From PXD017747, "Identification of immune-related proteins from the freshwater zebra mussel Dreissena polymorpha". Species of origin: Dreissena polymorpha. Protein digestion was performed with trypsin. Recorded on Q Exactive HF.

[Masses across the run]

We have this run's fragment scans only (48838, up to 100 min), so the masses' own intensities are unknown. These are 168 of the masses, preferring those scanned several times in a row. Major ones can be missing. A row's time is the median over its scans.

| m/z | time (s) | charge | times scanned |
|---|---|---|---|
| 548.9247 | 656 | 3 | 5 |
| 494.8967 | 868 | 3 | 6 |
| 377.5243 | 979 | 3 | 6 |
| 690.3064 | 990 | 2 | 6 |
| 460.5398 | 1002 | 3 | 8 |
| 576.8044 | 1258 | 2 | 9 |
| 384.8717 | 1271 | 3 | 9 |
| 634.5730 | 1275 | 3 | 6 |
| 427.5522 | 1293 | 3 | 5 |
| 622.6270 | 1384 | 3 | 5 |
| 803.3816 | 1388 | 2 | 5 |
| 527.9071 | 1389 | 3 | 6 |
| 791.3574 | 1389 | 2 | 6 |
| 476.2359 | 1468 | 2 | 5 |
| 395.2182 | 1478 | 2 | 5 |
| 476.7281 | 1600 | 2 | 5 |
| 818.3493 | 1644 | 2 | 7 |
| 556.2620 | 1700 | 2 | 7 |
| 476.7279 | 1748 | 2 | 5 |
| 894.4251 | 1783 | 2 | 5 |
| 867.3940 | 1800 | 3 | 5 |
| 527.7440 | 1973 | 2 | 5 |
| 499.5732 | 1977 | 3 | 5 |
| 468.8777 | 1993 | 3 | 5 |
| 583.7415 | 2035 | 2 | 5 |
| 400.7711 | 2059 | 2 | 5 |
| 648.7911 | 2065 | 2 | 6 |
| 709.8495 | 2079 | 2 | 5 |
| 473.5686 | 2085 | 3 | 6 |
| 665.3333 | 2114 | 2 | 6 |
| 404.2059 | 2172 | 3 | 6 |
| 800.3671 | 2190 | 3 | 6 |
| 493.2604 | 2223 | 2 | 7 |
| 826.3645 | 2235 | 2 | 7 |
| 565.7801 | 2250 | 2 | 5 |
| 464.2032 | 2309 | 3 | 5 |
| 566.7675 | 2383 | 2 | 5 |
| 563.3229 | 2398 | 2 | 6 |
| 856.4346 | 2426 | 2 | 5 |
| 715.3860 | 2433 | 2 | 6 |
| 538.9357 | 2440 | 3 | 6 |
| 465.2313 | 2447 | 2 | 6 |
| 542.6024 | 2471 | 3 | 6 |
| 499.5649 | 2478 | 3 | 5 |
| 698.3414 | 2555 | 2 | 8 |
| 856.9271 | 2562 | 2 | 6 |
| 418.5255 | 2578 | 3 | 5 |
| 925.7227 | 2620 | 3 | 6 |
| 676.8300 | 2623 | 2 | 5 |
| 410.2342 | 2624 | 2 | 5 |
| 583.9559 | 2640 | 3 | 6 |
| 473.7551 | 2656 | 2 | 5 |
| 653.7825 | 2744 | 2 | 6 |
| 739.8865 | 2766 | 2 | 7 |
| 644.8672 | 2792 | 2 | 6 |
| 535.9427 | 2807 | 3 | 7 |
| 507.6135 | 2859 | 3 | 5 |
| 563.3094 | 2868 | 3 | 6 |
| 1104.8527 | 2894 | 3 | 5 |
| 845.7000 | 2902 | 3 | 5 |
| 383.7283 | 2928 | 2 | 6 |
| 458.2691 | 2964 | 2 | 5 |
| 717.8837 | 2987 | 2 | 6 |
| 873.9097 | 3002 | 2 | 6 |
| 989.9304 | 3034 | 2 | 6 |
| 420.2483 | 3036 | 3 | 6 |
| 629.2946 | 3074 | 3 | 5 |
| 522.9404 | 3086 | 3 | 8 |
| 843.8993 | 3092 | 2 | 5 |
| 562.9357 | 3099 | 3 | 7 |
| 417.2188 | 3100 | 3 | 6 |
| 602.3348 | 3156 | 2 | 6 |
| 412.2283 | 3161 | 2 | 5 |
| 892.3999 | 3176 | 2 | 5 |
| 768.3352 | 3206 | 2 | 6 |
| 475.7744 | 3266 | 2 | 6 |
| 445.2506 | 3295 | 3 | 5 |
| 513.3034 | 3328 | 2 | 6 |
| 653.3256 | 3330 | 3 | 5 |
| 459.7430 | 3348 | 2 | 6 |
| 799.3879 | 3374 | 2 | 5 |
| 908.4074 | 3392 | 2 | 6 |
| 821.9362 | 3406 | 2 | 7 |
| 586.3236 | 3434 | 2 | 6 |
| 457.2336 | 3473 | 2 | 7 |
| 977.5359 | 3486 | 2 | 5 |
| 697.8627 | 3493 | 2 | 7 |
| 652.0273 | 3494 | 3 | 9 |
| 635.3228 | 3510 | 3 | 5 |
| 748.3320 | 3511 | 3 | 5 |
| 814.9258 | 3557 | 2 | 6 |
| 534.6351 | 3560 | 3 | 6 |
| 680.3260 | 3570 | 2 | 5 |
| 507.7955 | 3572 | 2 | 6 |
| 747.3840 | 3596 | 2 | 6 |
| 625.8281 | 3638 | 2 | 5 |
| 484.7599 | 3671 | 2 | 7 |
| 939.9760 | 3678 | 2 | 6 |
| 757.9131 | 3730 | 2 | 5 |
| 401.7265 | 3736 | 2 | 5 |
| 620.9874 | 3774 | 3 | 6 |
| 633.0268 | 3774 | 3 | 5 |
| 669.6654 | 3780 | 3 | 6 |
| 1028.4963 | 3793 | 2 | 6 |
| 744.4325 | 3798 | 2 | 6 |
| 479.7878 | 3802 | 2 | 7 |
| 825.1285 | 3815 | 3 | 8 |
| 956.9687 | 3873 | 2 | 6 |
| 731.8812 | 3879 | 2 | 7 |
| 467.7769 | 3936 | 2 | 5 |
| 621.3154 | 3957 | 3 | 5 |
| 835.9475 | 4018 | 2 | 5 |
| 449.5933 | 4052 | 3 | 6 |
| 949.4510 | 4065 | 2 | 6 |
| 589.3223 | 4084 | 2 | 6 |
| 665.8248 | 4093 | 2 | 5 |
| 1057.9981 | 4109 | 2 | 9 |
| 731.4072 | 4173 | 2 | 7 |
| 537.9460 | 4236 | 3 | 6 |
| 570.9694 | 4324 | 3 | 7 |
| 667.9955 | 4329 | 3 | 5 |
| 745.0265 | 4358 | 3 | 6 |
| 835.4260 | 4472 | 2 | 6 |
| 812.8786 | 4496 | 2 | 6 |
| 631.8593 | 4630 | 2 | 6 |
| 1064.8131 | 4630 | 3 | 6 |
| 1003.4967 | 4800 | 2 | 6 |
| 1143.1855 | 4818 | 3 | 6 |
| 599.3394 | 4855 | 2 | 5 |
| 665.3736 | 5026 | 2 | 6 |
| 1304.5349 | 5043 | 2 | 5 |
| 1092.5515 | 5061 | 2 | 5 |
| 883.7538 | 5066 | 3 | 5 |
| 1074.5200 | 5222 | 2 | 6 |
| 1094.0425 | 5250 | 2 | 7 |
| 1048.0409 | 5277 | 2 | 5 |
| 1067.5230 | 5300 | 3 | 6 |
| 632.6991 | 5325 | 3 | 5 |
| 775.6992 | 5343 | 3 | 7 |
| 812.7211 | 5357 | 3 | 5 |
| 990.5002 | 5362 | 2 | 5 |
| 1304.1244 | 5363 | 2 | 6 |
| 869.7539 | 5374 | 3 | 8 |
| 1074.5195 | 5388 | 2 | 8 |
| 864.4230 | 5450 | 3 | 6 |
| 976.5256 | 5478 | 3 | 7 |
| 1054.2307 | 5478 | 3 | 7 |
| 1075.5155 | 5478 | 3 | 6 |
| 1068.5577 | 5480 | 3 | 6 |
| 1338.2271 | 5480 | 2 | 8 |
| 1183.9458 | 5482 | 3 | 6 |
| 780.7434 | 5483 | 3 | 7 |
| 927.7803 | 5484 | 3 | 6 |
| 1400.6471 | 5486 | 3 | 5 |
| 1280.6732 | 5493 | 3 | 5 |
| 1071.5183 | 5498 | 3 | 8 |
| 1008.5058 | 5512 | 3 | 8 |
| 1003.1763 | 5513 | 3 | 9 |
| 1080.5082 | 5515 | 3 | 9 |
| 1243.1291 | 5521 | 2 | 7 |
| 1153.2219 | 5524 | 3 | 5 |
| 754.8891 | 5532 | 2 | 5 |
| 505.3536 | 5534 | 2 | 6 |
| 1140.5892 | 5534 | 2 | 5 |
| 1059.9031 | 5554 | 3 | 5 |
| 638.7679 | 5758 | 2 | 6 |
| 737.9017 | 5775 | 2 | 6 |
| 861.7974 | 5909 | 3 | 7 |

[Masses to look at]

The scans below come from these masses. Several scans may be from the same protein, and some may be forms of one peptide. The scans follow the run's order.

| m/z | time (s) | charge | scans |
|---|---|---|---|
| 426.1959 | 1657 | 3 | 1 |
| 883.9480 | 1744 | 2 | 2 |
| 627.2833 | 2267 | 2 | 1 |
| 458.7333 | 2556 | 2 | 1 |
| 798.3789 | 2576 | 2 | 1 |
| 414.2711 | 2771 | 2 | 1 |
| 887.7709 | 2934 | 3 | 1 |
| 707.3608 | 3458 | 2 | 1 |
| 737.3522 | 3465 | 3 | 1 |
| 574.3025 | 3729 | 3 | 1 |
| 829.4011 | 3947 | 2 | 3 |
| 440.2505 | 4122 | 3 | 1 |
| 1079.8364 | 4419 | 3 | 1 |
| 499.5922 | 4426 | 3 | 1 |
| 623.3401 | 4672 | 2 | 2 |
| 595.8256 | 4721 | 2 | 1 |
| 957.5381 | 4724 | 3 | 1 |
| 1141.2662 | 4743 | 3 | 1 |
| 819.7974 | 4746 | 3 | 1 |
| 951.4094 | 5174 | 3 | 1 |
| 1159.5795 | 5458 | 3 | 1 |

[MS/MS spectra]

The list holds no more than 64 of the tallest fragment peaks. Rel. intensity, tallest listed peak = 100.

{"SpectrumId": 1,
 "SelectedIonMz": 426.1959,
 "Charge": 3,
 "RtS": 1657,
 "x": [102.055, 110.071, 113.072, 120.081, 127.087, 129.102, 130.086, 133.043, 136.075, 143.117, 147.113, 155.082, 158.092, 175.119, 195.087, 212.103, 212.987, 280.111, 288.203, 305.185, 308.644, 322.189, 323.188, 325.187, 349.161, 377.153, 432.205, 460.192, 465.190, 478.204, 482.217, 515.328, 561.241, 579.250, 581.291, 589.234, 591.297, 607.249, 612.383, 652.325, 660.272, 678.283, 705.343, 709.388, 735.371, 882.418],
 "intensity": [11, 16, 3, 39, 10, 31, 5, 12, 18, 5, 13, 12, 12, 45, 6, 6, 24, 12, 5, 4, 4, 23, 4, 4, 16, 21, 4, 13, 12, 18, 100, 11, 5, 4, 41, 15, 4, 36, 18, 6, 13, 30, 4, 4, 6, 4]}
Sequence: EAGHTEAVC(cam)FR 0.99
Source protein: Triosephosphate isomerase (DPMN_130330, A0A9D4H4Y6)
Ion assignments: 102.055 = a1, 110.071 = immonium H, 120.081 = immonium F, 133.043 = immonium C(cam), 158.092 = y1-NH3, 175.119 = y1, 195.087 = internal GH, 322.189 = y2, 377.153 = b4-H2O, 465.190 = y3-NH3, 478.204 = b9 2+, 482.217 = y3, 581.291 = y4, 607.249 = b6-H2O, 652.325 = y5, 678.283 = b7-H2O, 882.418 = y7

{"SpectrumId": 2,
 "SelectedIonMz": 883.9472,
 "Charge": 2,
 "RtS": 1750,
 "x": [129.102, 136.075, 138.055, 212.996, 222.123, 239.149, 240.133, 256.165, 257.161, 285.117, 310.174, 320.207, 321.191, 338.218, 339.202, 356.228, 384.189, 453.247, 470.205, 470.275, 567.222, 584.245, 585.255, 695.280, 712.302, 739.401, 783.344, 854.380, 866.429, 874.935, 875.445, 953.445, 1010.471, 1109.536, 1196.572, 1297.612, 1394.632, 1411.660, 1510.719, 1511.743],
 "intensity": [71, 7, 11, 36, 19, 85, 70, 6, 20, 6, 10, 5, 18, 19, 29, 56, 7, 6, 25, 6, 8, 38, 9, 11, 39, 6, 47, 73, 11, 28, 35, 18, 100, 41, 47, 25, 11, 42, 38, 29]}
Sequence: QKVNTSVGVAAQNC(cam)YK 0.99
Source protein: Triosephosphate isomerase (DPMN_130330, A0A9D4H4Y6)
Ion assignments: 129.102 = y1-H2O, 136.075 = immonium Y, 239.149 = b2-H2O, 240.133 = b2-NH3, 256.165 = internal VGV, 257.161 = b2, 310.174 = y2, 338.218 = b3-H2O, 339.202 = b3-NH3, 356.228 = b3, 453.247 = b4-NH3, 470.205 = y3, 470.275 = b4, 567.222 = y4-NH3, 584.245 = y4, 695.280 = y5-NH3, 712.302 = y5, 739.401 = b7-H2O, 783.344 = y6, 854.380 = y7, 874.935 = p-H2O 2+, 953.445 = y8, 1010.471 = y9, 1109.536 = y10, 1196.572 = y11, 1297.612 = y12, 1394.632 = y13-NH3, 1411.660 = y13, 1510.719 = y14

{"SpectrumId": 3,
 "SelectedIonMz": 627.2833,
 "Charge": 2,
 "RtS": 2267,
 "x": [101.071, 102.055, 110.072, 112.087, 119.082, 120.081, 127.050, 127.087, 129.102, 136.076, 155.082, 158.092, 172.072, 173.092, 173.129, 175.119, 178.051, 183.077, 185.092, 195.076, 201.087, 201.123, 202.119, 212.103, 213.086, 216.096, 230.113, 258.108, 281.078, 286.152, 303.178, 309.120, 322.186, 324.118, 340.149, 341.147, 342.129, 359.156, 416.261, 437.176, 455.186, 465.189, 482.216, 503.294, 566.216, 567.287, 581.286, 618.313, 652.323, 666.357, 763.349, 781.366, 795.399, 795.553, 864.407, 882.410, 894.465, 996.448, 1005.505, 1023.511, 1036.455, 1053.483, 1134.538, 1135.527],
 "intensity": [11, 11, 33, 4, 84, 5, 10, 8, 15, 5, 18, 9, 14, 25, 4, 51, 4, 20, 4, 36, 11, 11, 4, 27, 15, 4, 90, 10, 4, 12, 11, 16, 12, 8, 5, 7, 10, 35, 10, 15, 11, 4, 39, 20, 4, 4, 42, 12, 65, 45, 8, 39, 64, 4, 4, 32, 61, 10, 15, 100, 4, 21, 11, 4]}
Sequence: EAGNTEAVC(cam)FR 0.99
Source protein: a variant or close relative of Triosephosphate isomerase (DPMN_130330, A0A9D4H4Y6)
Ion assignments: 102.055 = a1, 112.087 = immonium R-NH3, 120.081 = immonium F, 158.092 = y1-NH3, 173.092 = a2, 175.119 = y1, 183.077 = b2-H2O, 201.087 = b2, 230.113 = a3, 258.108 = b3, 322.186 = y2, 455.186 = b5-H2O, 465.189 = y3-NH3, 482.216 = y3, 581.286 = y4, 652.323 = y5, 763.349 = y6-H2O, 781.366 = y6, 864.407 = y7-H2O, 882.410 = y7, 996.448 = y8, 1036.455 = y9-NH3, 1053.483 = y9

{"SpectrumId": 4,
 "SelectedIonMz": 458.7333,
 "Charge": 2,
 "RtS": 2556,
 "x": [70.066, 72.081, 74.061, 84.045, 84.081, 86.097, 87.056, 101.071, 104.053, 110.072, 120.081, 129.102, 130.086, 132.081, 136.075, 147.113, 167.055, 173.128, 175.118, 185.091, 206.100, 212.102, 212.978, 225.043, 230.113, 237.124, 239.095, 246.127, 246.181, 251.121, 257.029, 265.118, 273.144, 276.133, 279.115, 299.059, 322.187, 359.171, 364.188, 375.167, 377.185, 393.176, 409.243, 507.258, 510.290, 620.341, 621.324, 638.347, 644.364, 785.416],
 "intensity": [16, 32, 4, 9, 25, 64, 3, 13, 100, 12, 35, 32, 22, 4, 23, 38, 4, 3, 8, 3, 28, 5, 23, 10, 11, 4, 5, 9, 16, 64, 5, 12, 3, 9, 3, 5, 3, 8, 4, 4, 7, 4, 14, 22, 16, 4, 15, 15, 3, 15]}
Sequence: MFQTYVK 0.99
Source protein: Phosphotransferase (DPMN_066707, A0A9D3YXX0)
Ion assignments: 72.081 = immonium V, 74.061 = immonium T, 84.045 = immonium Q-NH3, 84.081 = immonium K-NH3, 101.071 = immonium Q, 104.053 = immonium M, 120.081 = immonium F, 129.102 = y1-H2O, 130.086 = y1-NH3, 136.075 = immonium Y, 147.113 = y1, 212.102 = internal QT-H2O, 230.113 = internal QT, 237.124 = internal TY-CO, 246.181 = y2, 251.121 = a2, 265.118 = internal TY, 276.133 = internal FQ, 279.115 = b2, 364.188 = internal TYV, 375.167 = internal QTY-H2O, 393.176 = internal QTY, 409.243 = y3, 510.290 = y4, 620.341 = y5-H2O, 621.324 = y5-NH3, 638.347 = y5, 785.416 = y6

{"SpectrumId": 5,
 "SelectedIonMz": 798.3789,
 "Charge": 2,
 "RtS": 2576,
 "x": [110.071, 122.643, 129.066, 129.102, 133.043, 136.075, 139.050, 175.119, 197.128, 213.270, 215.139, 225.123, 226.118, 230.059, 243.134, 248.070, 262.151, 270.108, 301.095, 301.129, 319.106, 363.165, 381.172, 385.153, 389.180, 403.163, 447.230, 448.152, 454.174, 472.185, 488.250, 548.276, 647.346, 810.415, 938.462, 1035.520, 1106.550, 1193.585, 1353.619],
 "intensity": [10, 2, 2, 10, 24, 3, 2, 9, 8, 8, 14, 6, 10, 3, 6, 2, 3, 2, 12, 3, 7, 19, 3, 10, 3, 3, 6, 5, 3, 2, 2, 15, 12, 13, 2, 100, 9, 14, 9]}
Sequence: EIC(cam)SAPQYVTGGASR 0.99
Source protein: Calpain catalytic domain-containing protein (DPMN_099114, A0A9D4LEW5)
Ion assignments: 129.066 = internal GA, 133.043 = immonium C(cam), 136.075 = immonium Y, 175.119 = y1, 215.139 = a2, 225.123 = b2-H2O, 226.118 = internal PQ, 230.059 = internal C(cam)S-H2O, 243.134 = b2, 248.070 = internal C(cam)S, 262.151 = y2, 301.095 = internal C(cam)SA-H2O, 319.106 = internal C(cam)SA, 385.153 = b3-H2O, 389.180 = internal PQY, 403.163 = b3, 447.230 = y5, 472.185 = b4-H2O, 488.250 = internal PQYV, 548.276 = y6, 647.346 = y7, 810.415 = y8, 938.462 = y9, 1035.520 = y10, 1106.550 = y11, 1193.585 = y12, 1353.619 = y13

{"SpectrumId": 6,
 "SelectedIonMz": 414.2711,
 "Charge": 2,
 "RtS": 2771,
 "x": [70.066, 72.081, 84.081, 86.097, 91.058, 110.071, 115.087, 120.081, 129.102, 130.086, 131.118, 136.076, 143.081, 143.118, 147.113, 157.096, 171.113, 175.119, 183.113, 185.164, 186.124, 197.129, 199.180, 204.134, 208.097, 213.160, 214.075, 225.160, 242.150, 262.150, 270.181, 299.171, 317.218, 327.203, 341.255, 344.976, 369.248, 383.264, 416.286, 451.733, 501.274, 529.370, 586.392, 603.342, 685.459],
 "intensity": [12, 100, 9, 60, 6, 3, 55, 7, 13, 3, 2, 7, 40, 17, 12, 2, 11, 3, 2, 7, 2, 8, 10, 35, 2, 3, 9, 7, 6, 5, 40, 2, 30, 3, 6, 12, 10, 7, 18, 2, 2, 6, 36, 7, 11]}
Sequence: AAVGIVIGK 0.99
Source protein: K Homology domain-containing protein (DPMN_150610, A0A9D4FE32)
Ion assignments: 72.081 = immonium V, 84.081 = immonium K-NH3, 86.097 = immonium L/I, 115.087 = a2, 129.102 = y1-H2O, 130.086 = y1-NH3, 143.081 = b2, 143.118 = internal AV-CO, 147.113 = y1, 157.096 = internal VG, 171.113 = internal AV, 185.164 = internal IV-CO, 186.124 = y2-H2O, 204.134 = y2, 213.160 = internal IV, 242.150 = b3, 270.181 = internal VGI, 299.171 = b4, 317.218 = y3, 369.248 = internal VGIV, 383.264 = internal GIVI, 416.286 = y4, 529.370 = y5, 586.392 = y6, 685.459 = y7

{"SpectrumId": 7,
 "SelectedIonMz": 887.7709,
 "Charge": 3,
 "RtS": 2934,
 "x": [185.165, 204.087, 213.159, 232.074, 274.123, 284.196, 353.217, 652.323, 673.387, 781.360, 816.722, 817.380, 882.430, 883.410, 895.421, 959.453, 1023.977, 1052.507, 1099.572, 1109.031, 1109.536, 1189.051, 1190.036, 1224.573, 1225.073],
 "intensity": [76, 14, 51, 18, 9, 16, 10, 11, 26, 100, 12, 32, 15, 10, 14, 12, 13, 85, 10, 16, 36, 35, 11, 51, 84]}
Sequence: VIAC(cam)IGEKLDEREAGHTEAVC(cam)FR at M+1 0.99
Source protein: Triosephosphate isomerase (DPMN_130330, A0A9D4H4Y6)
Ion assignments: 185.165 = a2, 213.159 = b2, 232.074 = internal AC(cam), 274.123 = internal C(cam)I, 284.196 = b3, 652.323 = y5, 781.360 = y6, 882.430 = y7, 895.421 = y15 2+, 959.453 = y16 2+, 1023.977 = y17 2+, 1052.507 = y18 2+, 1099.572 = b10, 1109.031 = y19 2+, 1109.536 = y19 2+ M+1, 1189.051 = y20 2+, 1224.573 = y21 2+, 1225.073 = y21 2+ M+1

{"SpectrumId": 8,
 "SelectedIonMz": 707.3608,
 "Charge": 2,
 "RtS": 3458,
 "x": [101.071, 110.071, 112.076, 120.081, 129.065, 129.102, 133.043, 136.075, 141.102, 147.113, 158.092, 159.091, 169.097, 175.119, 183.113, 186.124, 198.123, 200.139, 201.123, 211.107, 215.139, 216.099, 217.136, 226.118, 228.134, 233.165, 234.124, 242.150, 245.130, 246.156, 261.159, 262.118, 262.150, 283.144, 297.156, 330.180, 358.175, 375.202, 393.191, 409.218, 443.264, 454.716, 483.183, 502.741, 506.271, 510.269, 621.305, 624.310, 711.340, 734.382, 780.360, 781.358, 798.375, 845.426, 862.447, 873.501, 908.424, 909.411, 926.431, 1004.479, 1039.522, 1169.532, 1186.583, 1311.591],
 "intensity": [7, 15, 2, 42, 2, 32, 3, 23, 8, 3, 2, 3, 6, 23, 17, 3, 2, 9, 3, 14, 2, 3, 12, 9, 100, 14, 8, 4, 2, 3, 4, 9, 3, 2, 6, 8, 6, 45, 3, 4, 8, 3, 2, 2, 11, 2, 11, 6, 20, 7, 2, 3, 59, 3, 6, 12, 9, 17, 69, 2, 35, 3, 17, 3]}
Sequence: LNFLQSSNTYAR 0.99
Source protein: Laminin G domain-containing protein (DPMN_051844, A0A9D4CIK3)
Ion assignments: 101.071 = immonium Q, 120.081 = immonium F, 136.075 = immonium Y, 158.092 = y1-NH3, 175.119 = y1, 200.139 = a2, 211.107 = b2-NH3, 216.099 = internal QS, 228.134 = b2, 233.165 = internal FL-CO, 234.124 = internal NF-CO, 242.150 = internal LQ, 246.156 = y2, 261.159 = internal FL, 262.118 = internal NF, 358.175 = b3-NH3, 375.202 = b3, 409.218 = y3, 454.716 = y8-H2O 2+, 510.269 = y4, 624.310 = y5, 711.340 = y6, 780.360 = y7-H2O, 798.375 = y7, 908.424 = y8-H2O, 909.411 = y8-NH3, 926.431 = y8, 1039.522 = y9, 1186.583 = y10

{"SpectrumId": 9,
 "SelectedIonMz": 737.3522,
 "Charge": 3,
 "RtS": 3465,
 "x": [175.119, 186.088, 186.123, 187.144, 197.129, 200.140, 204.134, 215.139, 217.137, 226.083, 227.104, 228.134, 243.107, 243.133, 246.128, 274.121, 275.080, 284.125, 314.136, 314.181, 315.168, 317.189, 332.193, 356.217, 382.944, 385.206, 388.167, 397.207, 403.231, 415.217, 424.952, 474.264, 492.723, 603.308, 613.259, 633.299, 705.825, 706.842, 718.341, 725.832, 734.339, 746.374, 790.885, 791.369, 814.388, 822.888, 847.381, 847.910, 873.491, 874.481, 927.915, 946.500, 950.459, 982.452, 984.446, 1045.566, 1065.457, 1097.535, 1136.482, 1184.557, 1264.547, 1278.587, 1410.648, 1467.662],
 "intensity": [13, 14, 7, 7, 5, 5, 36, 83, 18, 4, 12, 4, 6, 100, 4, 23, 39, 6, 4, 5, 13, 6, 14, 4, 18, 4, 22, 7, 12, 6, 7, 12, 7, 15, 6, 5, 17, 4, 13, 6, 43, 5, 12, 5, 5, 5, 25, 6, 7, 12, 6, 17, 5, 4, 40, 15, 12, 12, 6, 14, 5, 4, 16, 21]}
Sequence: IEIC(cam)NLGPESLHEDEAAQGK 0.99
Source protein: Calpain catalytic domain-containing protein (DPMN_099114, A0A9D4LEW5)
Ion assignments: 186.088 = internal QG, 186.123 = y2-H2O, 200.140 = internal NL-CO, 204.134 = y2, 215.139 = a2, 227.104 = internal PE, 228.134 = internal NL, 243.133 = b2, 246.128 = internal IC(cam)-CO, 274.121 = internal IC(cam), 275.080 = internal C(cam)N, 284.125 = internal GPE, 314.136 = internal PES, 314.181 = y3-H2O, 315.168 = y3-NH3, 332.193 = y3, 356.217 = b3, 388.167 = internal IC(cam)N, 397.207 = internal LGPE, 403.231 = y4, 474.264 = y5, 492.723 = y9 2+, 603.308 = y6, 613.259 = b5-NH3, 705.825 = y13 2+, 718.341 = y7, 725.832 = y14-NH3 2+, 734.339 = y14 2+, 790.885 = y15 2+, 847.381 = y8, 847.910 = y16 2+, 927.915 = y17 2+, 984.446 = y9, 1097.535 = y10, 1184.557 = y11, 1410.648 = y13, 1467.662 = y14

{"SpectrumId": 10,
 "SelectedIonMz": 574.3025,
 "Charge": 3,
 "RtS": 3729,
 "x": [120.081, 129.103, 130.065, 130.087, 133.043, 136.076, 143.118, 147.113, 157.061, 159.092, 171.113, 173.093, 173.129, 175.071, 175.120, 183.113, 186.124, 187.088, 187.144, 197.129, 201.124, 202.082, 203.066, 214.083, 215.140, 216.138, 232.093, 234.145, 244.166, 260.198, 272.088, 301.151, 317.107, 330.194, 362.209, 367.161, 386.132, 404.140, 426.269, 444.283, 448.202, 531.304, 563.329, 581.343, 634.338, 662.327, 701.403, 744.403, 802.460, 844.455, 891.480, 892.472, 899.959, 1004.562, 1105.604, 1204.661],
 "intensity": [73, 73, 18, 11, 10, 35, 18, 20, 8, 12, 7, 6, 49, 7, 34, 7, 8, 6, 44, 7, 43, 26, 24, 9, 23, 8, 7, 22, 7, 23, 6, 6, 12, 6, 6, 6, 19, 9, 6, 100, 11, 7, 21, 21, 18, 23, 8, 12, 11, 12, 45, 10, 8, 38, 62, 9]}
Sequence: ISDSNVTLFYHPLSK 0.99
Source protein: Methyltransferase domain-containing protein (DPMN_097580, A0A9D4LBD6)
Ion assignments: 120.081 = immonium F, 129.103 = y1-H2O, 130.087 = y1-NH3, 136.076 = immonium Y, 147.113 = y1, 173.129 = a2, 175.071 = internal SD-CO, 183.113 = b2-H2O, 187.144 = internal TL-CO, 197.129 = internal TL-H2O, 201.124 = b2, 202.082 = internal SN, 203.066 = internal SD, 215.140 = internal TL, 216.138 = y2-H2O, 234.145 = y2, 301.151 = internal SNV, 317.107 = internal DSN, 362.209 = internal TLF, 404.140 = internal SDSN, 426.269 = y4-H2O, 444.283 = y4, 448.202 = internal FYH, 563.329 = y5-H2O, 581.343 = y5, 744.403 = y6, 891.480 = y7, 1004.562 = y8, 1105.604 = y9, 1204.661 = y10

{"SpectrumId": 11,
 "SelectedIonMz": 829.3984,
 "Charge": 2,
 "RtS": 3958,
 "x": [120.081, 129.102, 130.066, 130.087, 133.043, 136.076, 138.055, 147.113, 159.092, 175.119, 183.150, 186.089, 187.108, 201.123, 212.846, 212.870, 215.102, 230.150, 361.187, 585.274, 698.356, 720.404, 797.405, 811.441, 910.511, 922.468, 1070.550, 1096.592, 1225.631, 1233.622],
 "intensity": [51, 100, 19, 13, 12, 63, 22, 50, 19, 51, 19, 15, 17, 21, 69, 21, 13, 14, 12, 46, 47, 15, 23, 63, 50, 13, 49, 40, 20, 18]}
Sequence: DVGC(cam)EWVILGHSER at M+1 0.99
Source protein: Triosephosphate isomerase (DPMN_130330, A0A9D4H4Y6)
Ion assignments: 133.043 = immonium C(cam), 159.092 = immonium W, 175.119 = y1, 187.108 = a2, 215.102 = b2, 585.274 = y5, 698.356 = y6, 811.441 = y7, 910.511 = y8, 1096.592 = y9, 1225.631 = y10

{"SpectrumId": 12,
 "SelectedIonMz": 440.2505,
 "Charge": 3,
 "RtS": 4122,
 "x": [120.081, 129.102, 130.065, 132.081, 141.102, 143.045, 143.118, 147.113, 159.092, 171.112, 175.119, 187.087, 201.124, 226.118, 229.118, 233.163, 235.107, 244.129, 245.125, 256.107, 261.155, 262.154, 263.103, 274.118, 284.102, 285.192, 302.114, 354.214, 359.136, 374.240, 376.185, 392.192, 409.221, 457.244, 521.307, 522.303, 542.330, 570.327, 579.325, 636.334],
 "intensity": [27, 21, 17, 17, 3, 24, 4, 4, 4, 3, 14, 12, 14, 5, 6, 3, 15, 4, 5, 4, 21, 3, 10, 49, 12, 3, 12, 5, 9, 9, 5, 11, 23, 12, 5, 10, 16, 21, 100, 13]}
Sequence: KGVDGIIDFINK 0.99
Source protein: Triosephosphate isomerase (DPMN_130330, A0A9D4H4Y6)
Ion assignments: 120.081 = immonium F, 129.102 = y1-H2O, 147.113 = y1, 244.129 = y2-NH3, 261.155 = y2, 285.192 = b3, 374.240 = y3, 376.185 = internal IDF, 457.244 = b5, 521.307 = y4, 542.330 = a6, 570.327 = b6, 636.334 = y5
Likely co-fragmented peptide: DWGIFSR [z=2] - 175.119 = y1, 302.114 = b2, 359.136 = b3, 409.221 = y3, 522.303 = y4, 579.325 = y5

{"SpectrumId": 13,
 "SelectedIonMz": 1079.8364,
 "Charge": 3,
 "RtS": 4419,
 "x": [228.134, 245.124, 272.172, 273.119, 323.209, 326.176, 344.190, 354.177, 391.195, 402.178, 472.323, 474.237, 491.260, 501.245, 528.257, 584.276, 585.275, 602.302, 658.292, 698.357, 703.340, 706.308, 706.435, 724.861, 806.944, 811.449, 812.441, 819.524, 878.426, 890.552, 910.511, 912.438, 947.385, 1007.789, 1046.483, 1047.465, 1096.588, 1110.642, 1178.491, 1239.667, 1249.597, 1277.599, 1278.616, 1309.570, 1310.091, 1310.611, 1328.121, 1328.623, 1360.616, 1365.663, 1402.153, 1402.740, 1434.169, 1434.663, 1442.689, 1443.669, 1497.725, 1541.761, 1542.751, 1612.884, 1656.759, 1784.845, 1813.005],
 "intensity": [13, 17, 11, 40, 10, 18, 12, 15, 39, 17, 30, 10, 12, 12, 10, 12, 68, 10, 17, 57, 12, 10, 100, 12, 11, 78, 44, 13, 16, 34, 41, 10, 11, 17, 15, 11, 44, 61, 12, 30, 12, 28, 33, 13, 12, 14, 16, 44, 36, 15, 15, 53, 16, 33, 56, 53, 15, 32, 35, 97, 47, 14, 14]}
Sequence: VGSGAFTGDNSAEM(ox)IKDVGC(cam)EWVILGHSER 0.90
Source protein: Triosephosphate isomerase (DPMN_130330, A0A9D4H4Y6)
Ion assignments: 273.119 = internal NSA, 354.177 = b5-H2O, 391.195 = y3, 501.245 = b6-H2O, 528.257 = y4, 585.275 = y5, 602.302 = b7-H2O, 698.357 = y6, 811.449 = y7, 910.511 = y8, 1096.588 = y9, 1442.689 = y12, 1541.761 = y13, 1542.751 = y13 M+1, 1656.759 = y14, 1784.845 = y15

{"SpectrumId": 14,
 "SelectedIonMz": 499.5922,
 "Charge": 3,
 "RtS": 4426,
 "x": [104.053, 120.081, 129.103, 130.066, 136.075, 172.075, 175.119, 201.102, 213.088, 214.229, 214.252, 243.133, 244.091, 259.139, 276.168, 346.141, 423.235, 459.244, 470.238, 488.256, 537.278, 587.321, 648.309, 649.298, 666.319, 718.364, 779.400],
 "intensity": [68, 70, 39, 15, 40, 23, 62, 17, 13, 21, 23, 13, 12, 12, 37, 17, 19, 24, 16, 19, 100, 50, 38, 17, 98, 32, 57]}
Sequence: KLMDVMLENFTR 0.99
Source protein: Phosphotransferase (DPMN_066707, A0A9D3YXX0)
Ion assignments: 104.053 = immonium M, 120.081 = immonium F, 175.119 = y1, 243.133 = internal LE, 244.091 = internal EN, 259.139 = y2-NH3, 276.168 = y2, 346.141 = internal MDV, 423.235 = y3, 470.238 = b4-H2O, 488.256 = b4, 537.278 = y4, 587.321 = b5, 648.309 = y5-H2O, 649.298 = y5-NH3, 666.319 = y5, 718.364 = b6, 779.400 = y6

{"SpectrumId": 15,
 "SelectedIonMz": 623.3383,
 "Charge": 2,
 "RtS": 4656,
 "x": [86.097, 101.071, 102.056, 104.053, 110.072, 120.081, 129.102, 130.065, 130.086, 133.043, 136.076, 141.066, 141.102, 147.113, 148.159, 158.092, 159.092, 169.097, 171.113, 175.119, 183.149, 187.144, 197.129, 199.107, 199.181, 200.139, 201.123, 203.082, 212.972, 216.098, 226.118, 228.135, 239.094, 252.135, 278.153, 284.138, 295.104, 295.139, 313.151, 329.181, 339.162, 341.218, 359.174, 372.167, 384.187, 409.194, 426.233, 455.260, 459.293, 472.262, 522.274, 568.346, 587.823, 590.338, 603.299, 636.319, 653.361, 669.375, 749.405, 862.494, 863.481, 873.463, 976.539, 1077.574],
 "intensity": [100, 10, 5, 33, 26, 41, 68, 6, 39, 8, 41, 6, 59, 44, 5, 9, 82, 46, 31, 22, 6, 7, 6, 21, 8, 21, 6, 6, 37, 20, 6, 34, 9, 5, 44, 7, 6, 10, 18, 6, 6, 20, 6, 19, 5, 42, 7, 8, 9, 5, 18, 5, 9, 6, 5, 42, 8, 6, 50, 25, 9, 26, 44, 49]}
Sequence: APTNLLNIMMK 0.99
Source protein: Calpain catalytic domain-containing protein (DPMN_099114, A0A9D4LEW5)
Ion assignments: 86.097 = immonium L/I, 104.053 = immonium M, 129.102 = y1-H2O, 130.086 = y1-NH3, 141.102 = a2, 147.113 = y1, 169.097 = b2, 171.113 = internal PT-CO, 199.107 = internal PT, 200.139 = internal NL-CO, 216.098 = internal TN, 228.135 = internal NL, 252.135 = b3-H2O, 278.153 = y2, 295.139 = internal PTN-H2O, 313.151 = internal PTN, 329.181 = internal TNL, 341.218 = internal NLL, 359.174 = internal NIM, 384.187 = b4, 409.194 = y3, 426.233 = internal PTNL, 455.260 = internal NLLN, 472.262 = internal LNIM, 522.274 = y4, 587.823 = y10 2+, 636.319 = y5, 653.361 = internal PTNLLN, 749.405 = y6, 862.494 = y7, 976.539 = y8, 1077.574 = y9

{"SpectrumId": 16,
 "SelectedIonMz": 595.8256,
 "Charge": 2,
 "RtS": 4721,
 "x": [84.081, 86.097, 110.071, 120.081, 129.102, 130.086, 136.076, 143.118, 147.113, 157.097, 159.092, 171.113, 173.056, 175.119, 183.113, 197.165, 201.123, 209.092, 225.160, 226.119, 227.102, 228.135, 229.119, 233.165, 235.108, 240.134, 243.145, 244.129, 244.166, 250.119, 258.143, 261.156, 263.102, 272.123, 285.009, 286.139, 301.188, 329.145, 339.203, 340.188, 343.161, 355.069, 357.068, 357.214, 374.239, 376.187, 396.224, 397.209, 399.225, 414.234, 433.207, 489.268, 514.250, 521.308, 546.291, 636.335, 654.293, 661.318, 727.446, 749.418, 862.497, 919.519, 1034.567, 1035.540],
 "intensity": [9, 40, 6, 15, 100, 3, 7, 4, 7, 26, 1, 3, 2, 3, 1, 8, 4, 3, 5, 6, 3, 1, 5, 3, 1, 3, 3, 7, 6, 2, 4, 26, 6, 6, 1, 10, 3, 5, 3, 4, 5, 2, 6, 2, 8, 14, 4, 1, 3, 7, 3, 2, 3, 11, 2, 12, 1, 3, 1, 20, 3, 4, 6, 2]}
Against scan 12, this peptide measures about 128.09 Da lighter. The peaks in common include scan 12's y1, y2, y3, y4 and y5. Moved by the same mass: that scan's b3 to 157.097 (b2 here), b5 to 329.145 (b4 here).
Sequence: GVDGIIDFINK 0.99
Source protein: Triosephosphate isomerase (DPMN_130330, A0A9D4H4Y6)
Ion assignments: 84.081 = immonium K-NH3, 86.097 = immonium L/I, 120.081 = immonium F, 129.102 = a2, 130.086 = y1-NH3, 143.118 = internal GI-CO, 147.113 = y1, 157.097 = b2, 171.113 = internal GI, 173.056 = internal DG, 201.123 = internal ID-CO, 228.135 = internal IN, 229.119 = internal ID, 235.108 = internal DF-CO, 243.145 = y2-H2O, 244.129 = a3, 261.156 = y2, 263.102 = internal DF, 272.123 = b3, 286.139 = internal DGI, 329.145 = b4, 357.214 = y3-NH3, 374.239 = y3, 376.187 = internal IDF, 399.225 = internal DGII, 489.268 = internal IIDF, 521.308 = y4, 636.335 = y5, 749.418 = y6, 862.497 = y7, 919.519 = y8

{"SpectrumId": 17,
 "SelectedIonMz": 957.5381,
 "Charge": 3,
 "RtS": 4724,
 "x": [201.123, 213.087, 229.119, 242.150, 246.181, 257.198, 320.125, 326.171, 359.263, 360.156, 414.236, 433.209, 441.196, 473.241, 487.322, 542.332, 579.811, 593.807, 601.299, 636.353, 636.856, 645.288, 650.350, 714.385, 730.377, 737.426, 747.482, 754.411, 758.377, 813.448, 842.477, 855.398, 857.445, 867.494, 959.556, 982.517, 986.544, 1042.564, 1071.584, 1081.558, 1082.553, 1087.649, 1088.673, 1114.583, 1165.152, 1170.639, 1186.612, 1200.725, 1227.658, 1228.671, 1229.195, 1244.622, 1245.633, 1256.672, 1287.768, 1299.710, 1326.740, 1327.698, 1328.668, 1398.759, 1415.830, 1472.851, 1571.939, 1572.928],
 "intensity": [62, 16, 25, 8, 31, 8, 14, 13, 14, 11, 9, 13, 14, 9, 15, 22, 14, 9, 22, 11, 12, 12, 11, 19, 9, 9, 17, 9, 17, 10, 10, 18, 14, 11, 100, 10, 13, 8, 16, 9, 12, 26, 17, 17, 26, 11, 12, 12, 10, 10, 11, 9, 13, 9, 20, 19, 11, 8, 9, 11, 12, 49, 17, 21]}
Sequence: DLGKKPDIDGFLVGGASLKPDFIQIVK 0.99
Source protein: Triosephosphate isomerase (DPMN_130330, A0A9D4H4Y6)
Ion assignments: 201.123 = a2, 213.087 = internal PD, 229.119 = b2, 242.150 = internal IQ, 246.181 = y2, 257.198 = internal KK, 320.125 = internal DGF, 326.171 = internal PDI, 359.263 = y3, 360.156 = internal PDF, 414.236 = b4, 433.209 = internal IDGF, 441.196 = internal PDID, 473.241 = internal PDFI, 487.322 = y4, 542.332 = b5, 593.807 = b11 2+, 601.299 = internal PDFIQ, 645.288 = internal PDIDGF, 650.350 = b12 2+, 714.385 = internal PDFIQI, 747.482 = y6, 754.411 = b7, 867.494 = b8, 959.556 = y8, 982.517 = b9, 1087.649 = y9, 1165.152 = y22 2+, 1186.612 = b11, 1200.725 = y10, 1229.195 = y23 2+, 1256.672 = b24 2+, 1287.768 = y11, 1299.710 = b12, 1398.759 = b13, 1415.830 = y13, 1472.851 = y14, 1571.939 = y15

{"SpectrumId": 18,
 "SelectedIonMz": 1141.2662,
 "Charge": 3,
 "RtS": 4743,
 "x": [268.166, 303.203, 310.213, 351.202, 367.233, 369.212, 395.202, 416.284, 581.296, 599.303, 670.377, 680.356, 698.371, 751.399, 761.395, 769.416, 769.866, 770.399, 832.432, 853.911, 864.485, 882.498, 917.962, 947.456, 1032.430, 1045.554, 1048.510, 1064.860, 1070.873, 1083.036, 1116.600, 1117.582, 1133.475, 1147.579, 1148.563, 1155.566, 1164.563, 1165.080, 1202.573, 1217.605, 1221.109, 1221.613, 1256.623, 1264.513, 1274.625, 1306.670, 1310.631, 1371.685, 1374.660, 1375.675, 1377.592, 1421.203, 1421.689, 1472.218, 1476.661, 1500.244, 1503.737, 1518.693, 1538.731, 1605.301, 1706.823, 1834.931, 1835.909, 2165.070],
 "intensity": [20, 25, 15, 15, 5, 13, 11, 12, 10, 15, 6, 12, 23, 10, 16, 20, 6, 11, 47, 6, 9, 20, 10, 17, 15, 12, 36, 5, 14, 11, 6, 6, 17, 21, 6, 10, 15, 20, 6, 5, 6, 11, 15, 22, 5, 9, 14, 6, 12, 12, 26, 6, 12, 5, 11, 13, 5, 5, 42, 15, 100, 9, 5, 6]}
Sequence: VLPLGTTEVALYATSAKPAPMYVTDAGC(cam)QIVGK 0.99
Source protein: Uncharacterized protein (DPMN_114153, A0A9D4KIX5)
Ion assignments: 268.166 = internal PLG, 303.203 = y3, 310.213 = b3, 369.212 = internal PLGT, 416.284 = y4, 599.303 = internal PLGTTE, 761.395 = y7, 769.866 = y14 2+, 832.432 = y8, 853.911 = y16 2+, 917.962 = y17 2+, 947.456 = y9, 1048.510 = y10, 1083.036 = y21 2+, 1147.579 = y11, 1155.566 = y22-H2O 2+, 1164.563 = y22 2+, 1221.109 = y23 2+, 1221.613 = y23 2+ M+1, 1256.623 = y24 2+, 1310.631 = y12, 1421.203 = y27 2+, 1500.244 = y29 2+, 1503.737 = b29 2+, 1538.731 = y14, 1605.301 = y31 2+, 1706.823 = y16, 1834.931 = y17, 2165.070 = y21

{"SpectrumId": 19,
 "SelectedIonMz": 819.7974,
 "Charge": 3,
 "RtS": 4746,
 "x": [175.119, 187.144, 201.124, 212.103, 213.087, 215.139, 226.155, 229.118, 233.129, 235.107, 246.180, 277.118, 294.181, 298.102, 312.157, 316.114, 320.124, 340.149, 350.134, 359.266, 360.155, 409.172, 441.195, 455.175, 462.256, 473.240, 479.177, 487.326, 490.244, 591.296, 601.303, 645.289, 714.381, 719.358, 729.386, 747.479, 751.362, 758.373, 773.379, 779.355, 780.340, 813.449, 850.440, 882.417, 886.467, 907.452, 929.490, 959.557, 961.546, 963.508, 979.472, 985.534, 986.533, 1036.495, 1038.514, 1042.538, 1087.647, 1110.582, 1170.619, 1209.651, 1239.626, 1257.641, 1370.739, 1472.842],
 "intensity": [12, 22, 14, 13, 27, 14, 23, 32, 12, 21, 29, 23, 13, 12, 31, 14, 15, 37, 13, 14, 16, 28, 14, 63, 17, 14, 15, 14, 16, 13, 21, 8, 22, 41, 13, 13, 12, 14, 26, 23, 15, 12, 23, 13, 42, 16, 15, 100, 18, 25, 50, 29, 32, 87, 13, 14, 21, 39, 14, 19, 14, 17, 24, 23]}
Relative to scan 17, this peptide measures about 413.22 Da lighter. The peaks in common include scan 17's y2, y3, y4, y6, y8, y9 and y14. Shifted by that mass: that scan's b11 to 773.379 (b7 here), b13 to 985.534 (b9 here).
Sequence: KPDIDGFLVGGASLKPDFIQIVK 0.99
Source protein: Triosephosphate isomerase (DPMN_130330, A0A9D4H4Y6)
Ion assignments: 226.155 = b2, 246.180 = y2, 320.124 = internal DGF, 359.266 = y3, 360.155 = internal PDF, 441.195 = internal PDID, 473.240 = internal PDFI, 487.326 = y4, 645.289 = internal PDIDGF, 714.381 = internal PDFIQI, 747.479 = y6, 773.379 = b7, 886.467 = b8, 929.490 = b18 2+, 959.557 = y8, 985.534 = b9, 986.533 = b9 M+1, 1042.538 = b10, 1087.647 = y9, 1170.619 = b12, 1239.626 = b13-H2O, 1257.641 = b13, 1370.739 = b14, 1472.842 = y14

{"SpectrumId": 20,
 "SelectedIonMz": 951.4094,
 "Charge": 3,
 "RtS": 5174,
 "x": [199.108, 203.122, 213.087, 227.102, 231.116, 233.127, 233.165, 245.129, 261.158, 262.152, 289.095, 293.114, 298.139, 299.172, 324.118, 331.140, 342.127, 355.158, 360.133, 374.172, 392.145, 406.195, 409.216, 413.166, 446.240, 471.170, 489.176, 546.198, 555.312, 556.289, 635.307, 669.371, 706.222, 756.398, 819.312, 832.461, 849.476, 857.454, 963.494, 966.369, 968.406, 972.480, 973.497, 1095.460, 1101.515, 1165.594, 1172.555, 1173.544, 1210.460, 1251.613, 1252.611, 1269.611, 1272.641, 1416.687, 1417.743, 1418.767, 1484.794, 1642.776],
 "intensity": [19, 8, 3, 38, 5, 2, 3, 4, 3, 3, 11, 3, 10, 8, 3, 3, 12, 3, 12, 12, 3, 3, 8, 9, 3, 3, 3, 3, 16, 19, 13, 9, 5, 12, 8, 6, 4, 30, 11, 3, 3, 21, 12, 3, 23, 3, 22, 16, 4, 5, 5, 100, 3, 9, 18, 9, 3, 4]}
Sequence: C(cam)QAEGC(cam)LFEDPEFPAEDTSIFFSR 0.99
Source protein: Calpain catalytic domain-containing protein (DPMN_099114, A0A9D4LEW5)
Ion assignments: 199.108 = internal PE-CO, 213.087 = internal DP, 227.102 = internal PE, 233.165 = internal LF-CO, 245.129 = y2-NH3, 261.158 = internal LF, 262.152 = y2, 289.095 = b2, 298.139 = internal PAE, 342.127 = b3-H2O, 360.133 = b3, 374.172 = internal PEF, 392.145 = internal FED, 409.216 = y3, 413.166 = internal PAED, 471.170 = b4-H2O, 489.176 = b4, 546.198 = b5, 556.289 = y4, 635.307 = y11 2+, 669.371 = y5, 706.222 = b6, 756.398 = y6, 819.312 = b7, 857.454 = y7, 966.369 = b8, 972.480 = y8, 1101.515 = y9, 1172.555 = y10, 1210.460 = b10, 1251.613 = y11-H2O, 1252.611 = y11-H2O M+1, 1269.611 = y11, 1416.687 = y12, 1642.776 = y14

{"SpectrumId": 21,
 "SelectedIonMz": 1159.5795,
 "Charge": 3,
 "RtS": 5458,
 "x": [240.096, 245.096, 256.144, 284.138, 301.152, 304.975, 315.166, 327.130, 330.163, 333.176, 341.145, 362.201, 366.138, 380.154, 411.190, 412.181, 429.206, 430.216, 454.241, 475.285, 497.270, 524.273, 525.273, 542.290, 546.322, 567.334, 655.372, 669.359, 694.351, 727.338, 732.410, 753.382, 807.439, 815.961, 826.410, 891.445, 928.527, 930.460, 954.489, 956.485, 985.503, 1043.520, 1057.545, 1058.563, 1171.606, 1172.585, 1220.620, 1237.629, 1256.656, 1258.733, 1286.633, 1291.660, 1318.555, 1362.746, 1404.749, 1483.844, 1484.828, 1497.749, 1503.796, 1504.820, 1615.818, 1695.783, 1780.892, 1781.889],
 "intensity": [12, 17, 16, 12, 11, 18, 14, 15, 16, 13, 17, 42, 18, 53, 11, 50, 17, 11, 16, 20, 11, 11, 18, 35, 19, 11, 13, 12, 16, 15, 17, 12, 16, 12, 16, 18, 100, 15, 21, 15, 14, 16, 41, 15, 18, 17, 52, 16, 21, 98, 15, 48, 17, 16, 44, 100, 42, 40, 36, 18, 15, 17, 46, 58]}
Sequence: QTQAIIDC(cam)IQESDWGNIVIAYEPVWAIGTGK at M+1 0.85
Source protein: Triosephosphate isomerase (DPMN_130330, A0A9D4H4Y6)
Ion assignments: 341.145 = b3-NH3, 362.201 = y4, 411.190 = b4-H2O, 412.181 = b4-NH3, 429.206 = b4, 454.241 = internal PVWA, 475.285 = y5, 524.273 = b5-H2O, 525.273 = b5-H2O M+1, 542.290 = b5, 546.322 = y6, 655.372 = b6, 753.382 = b7-NH3, 928.527 = y9, 1043.520 = b9, 1220.620 = y11, 1291.660 = y12, 1404.749 = y13, 1503.796 = y14

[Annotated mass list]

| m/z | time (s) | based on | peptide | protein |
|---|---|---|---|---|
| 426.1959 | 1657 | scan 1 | EAGHTEAVC(cam)FR | Triosephosphate isomerase (A0A9D4H4Y6) |
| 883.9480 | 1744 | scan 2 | QKVNTSVGVAAQNC(cam)YK | Triosephosphate isomerase (A0A9D4H4Y6) |
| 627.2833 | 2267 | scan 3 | EAGNTEAVC(cam)FR | a variant or close relative of Triosephosphate isomerase (A0A9D4H4Y6) |
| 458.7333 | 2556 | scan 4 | MFQTYVK | Phosphotransferase (A0A9D3YXX0) |
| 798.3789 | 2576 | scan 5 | EIC(cam)SAPQYVTGGASR | Calpain catalytic domain-containing protein (A0A9D4LEW5) |
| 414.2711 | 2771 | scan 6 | AAVGIVIGK | K Homology domain-containing protein (A0A9D4FE32) |
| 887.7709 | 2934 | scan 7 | VIAC(cam)IGEKLDEREAGHTEAVC(cam)FR at M+1 | Triosephosphate isomerase (A0A9D4H4Y6) |
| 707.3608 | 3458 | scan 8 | LNFLQSSNTYAR | Laminin G domain-containing protein (A0A9D4CIK3) |
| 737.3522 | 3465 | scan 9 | IEIC(cam)NLGPESLHEDEAAQGK | Calpain catalytic domain-containing protein (A0A9D4LEW5) |
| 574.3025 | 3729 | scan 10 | ISDSNVTLFYHPLSK | Methyltransferase domain-containing protein (A0A9D4LBD6) |
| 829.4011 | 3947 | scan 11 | DVGC(cam)EWVILGHSER at M+1 | Triosephosphate isomerase (A0A9D4H4Y6) |
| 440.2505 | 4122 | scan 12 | KGVDGIIDFINK | Triosephosphate isomerase (A0A9D4H4Y6) |
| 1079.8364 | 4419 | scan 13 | VGSGAFTGDNSAEM(ox)IKDVGC(cam)EWVILGHSER | Triosephosphate isomerase (A0A9D4H4Y6) |
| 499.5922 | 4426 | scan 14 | KLMDVMLENFTR | Phosphotransferase (A0A9D3YXX0) |
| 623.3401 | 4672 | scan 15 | APTNLLNIMMK | Calpain catalytic domain-containing protein (A0A9D4LEW5) |
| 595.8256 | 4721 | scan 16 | GVDGIIDFINK | Triosephosphate isomerase (A0A9D4H4Y6) |
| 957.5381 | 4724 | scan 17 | DLGKKPDIDGFLVGGASLKPDFIQIVK | Triosephosphate isomerase (A0A9D4H4Y6) |
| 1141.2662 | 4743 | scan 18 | VLPLGTTEVALYATSAKPAPMYVTDAGC(cam)QIVGK | Uncharacterized protein (A0A9D4KIX5) |
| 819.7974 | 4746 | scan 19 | KPDIDGFLVGGASLKPDFIQIVK | Triosephosphate isomerase (A0A9D4H4Y6) |
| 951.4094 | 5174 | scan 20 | C(cam)QAEGC(cam)LFEDPEFPAEDTSIFFSR | Calpain catalytic domain-containing protein (A0A9D4LEW5) |
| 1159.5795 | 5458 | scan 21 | QTQAIIDC(cam)IQESDWGNIVIAYEPVWAIGTGK at M+1 | Triosephosphate isomerase (A0A9D4H4Y6) |

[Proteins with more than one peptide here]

- Scans 1, 2, 3, 7, 11, 12, 13, 16, 17, 19 and 21: 11 peptides of Triosephosphate isomerase (DPMN_130330, A0A9D4H4Y6) or of its close relatives.
- Scans 4 and 14: 2 peptides of Phosphotransferase (DPMN_066707, A0A9D3YXX0). These scans cover residues 72-83 and 97-103 of its 378 residues.
- Scans 5, 9, 15 and 20: 4 peptides of Calpain catalytic domain-containing protein (DPMN_099114, A0A9D4LEW5). These scans cover residues 111-134, 147-161, 287-297 and 410-429 of its 511 residues.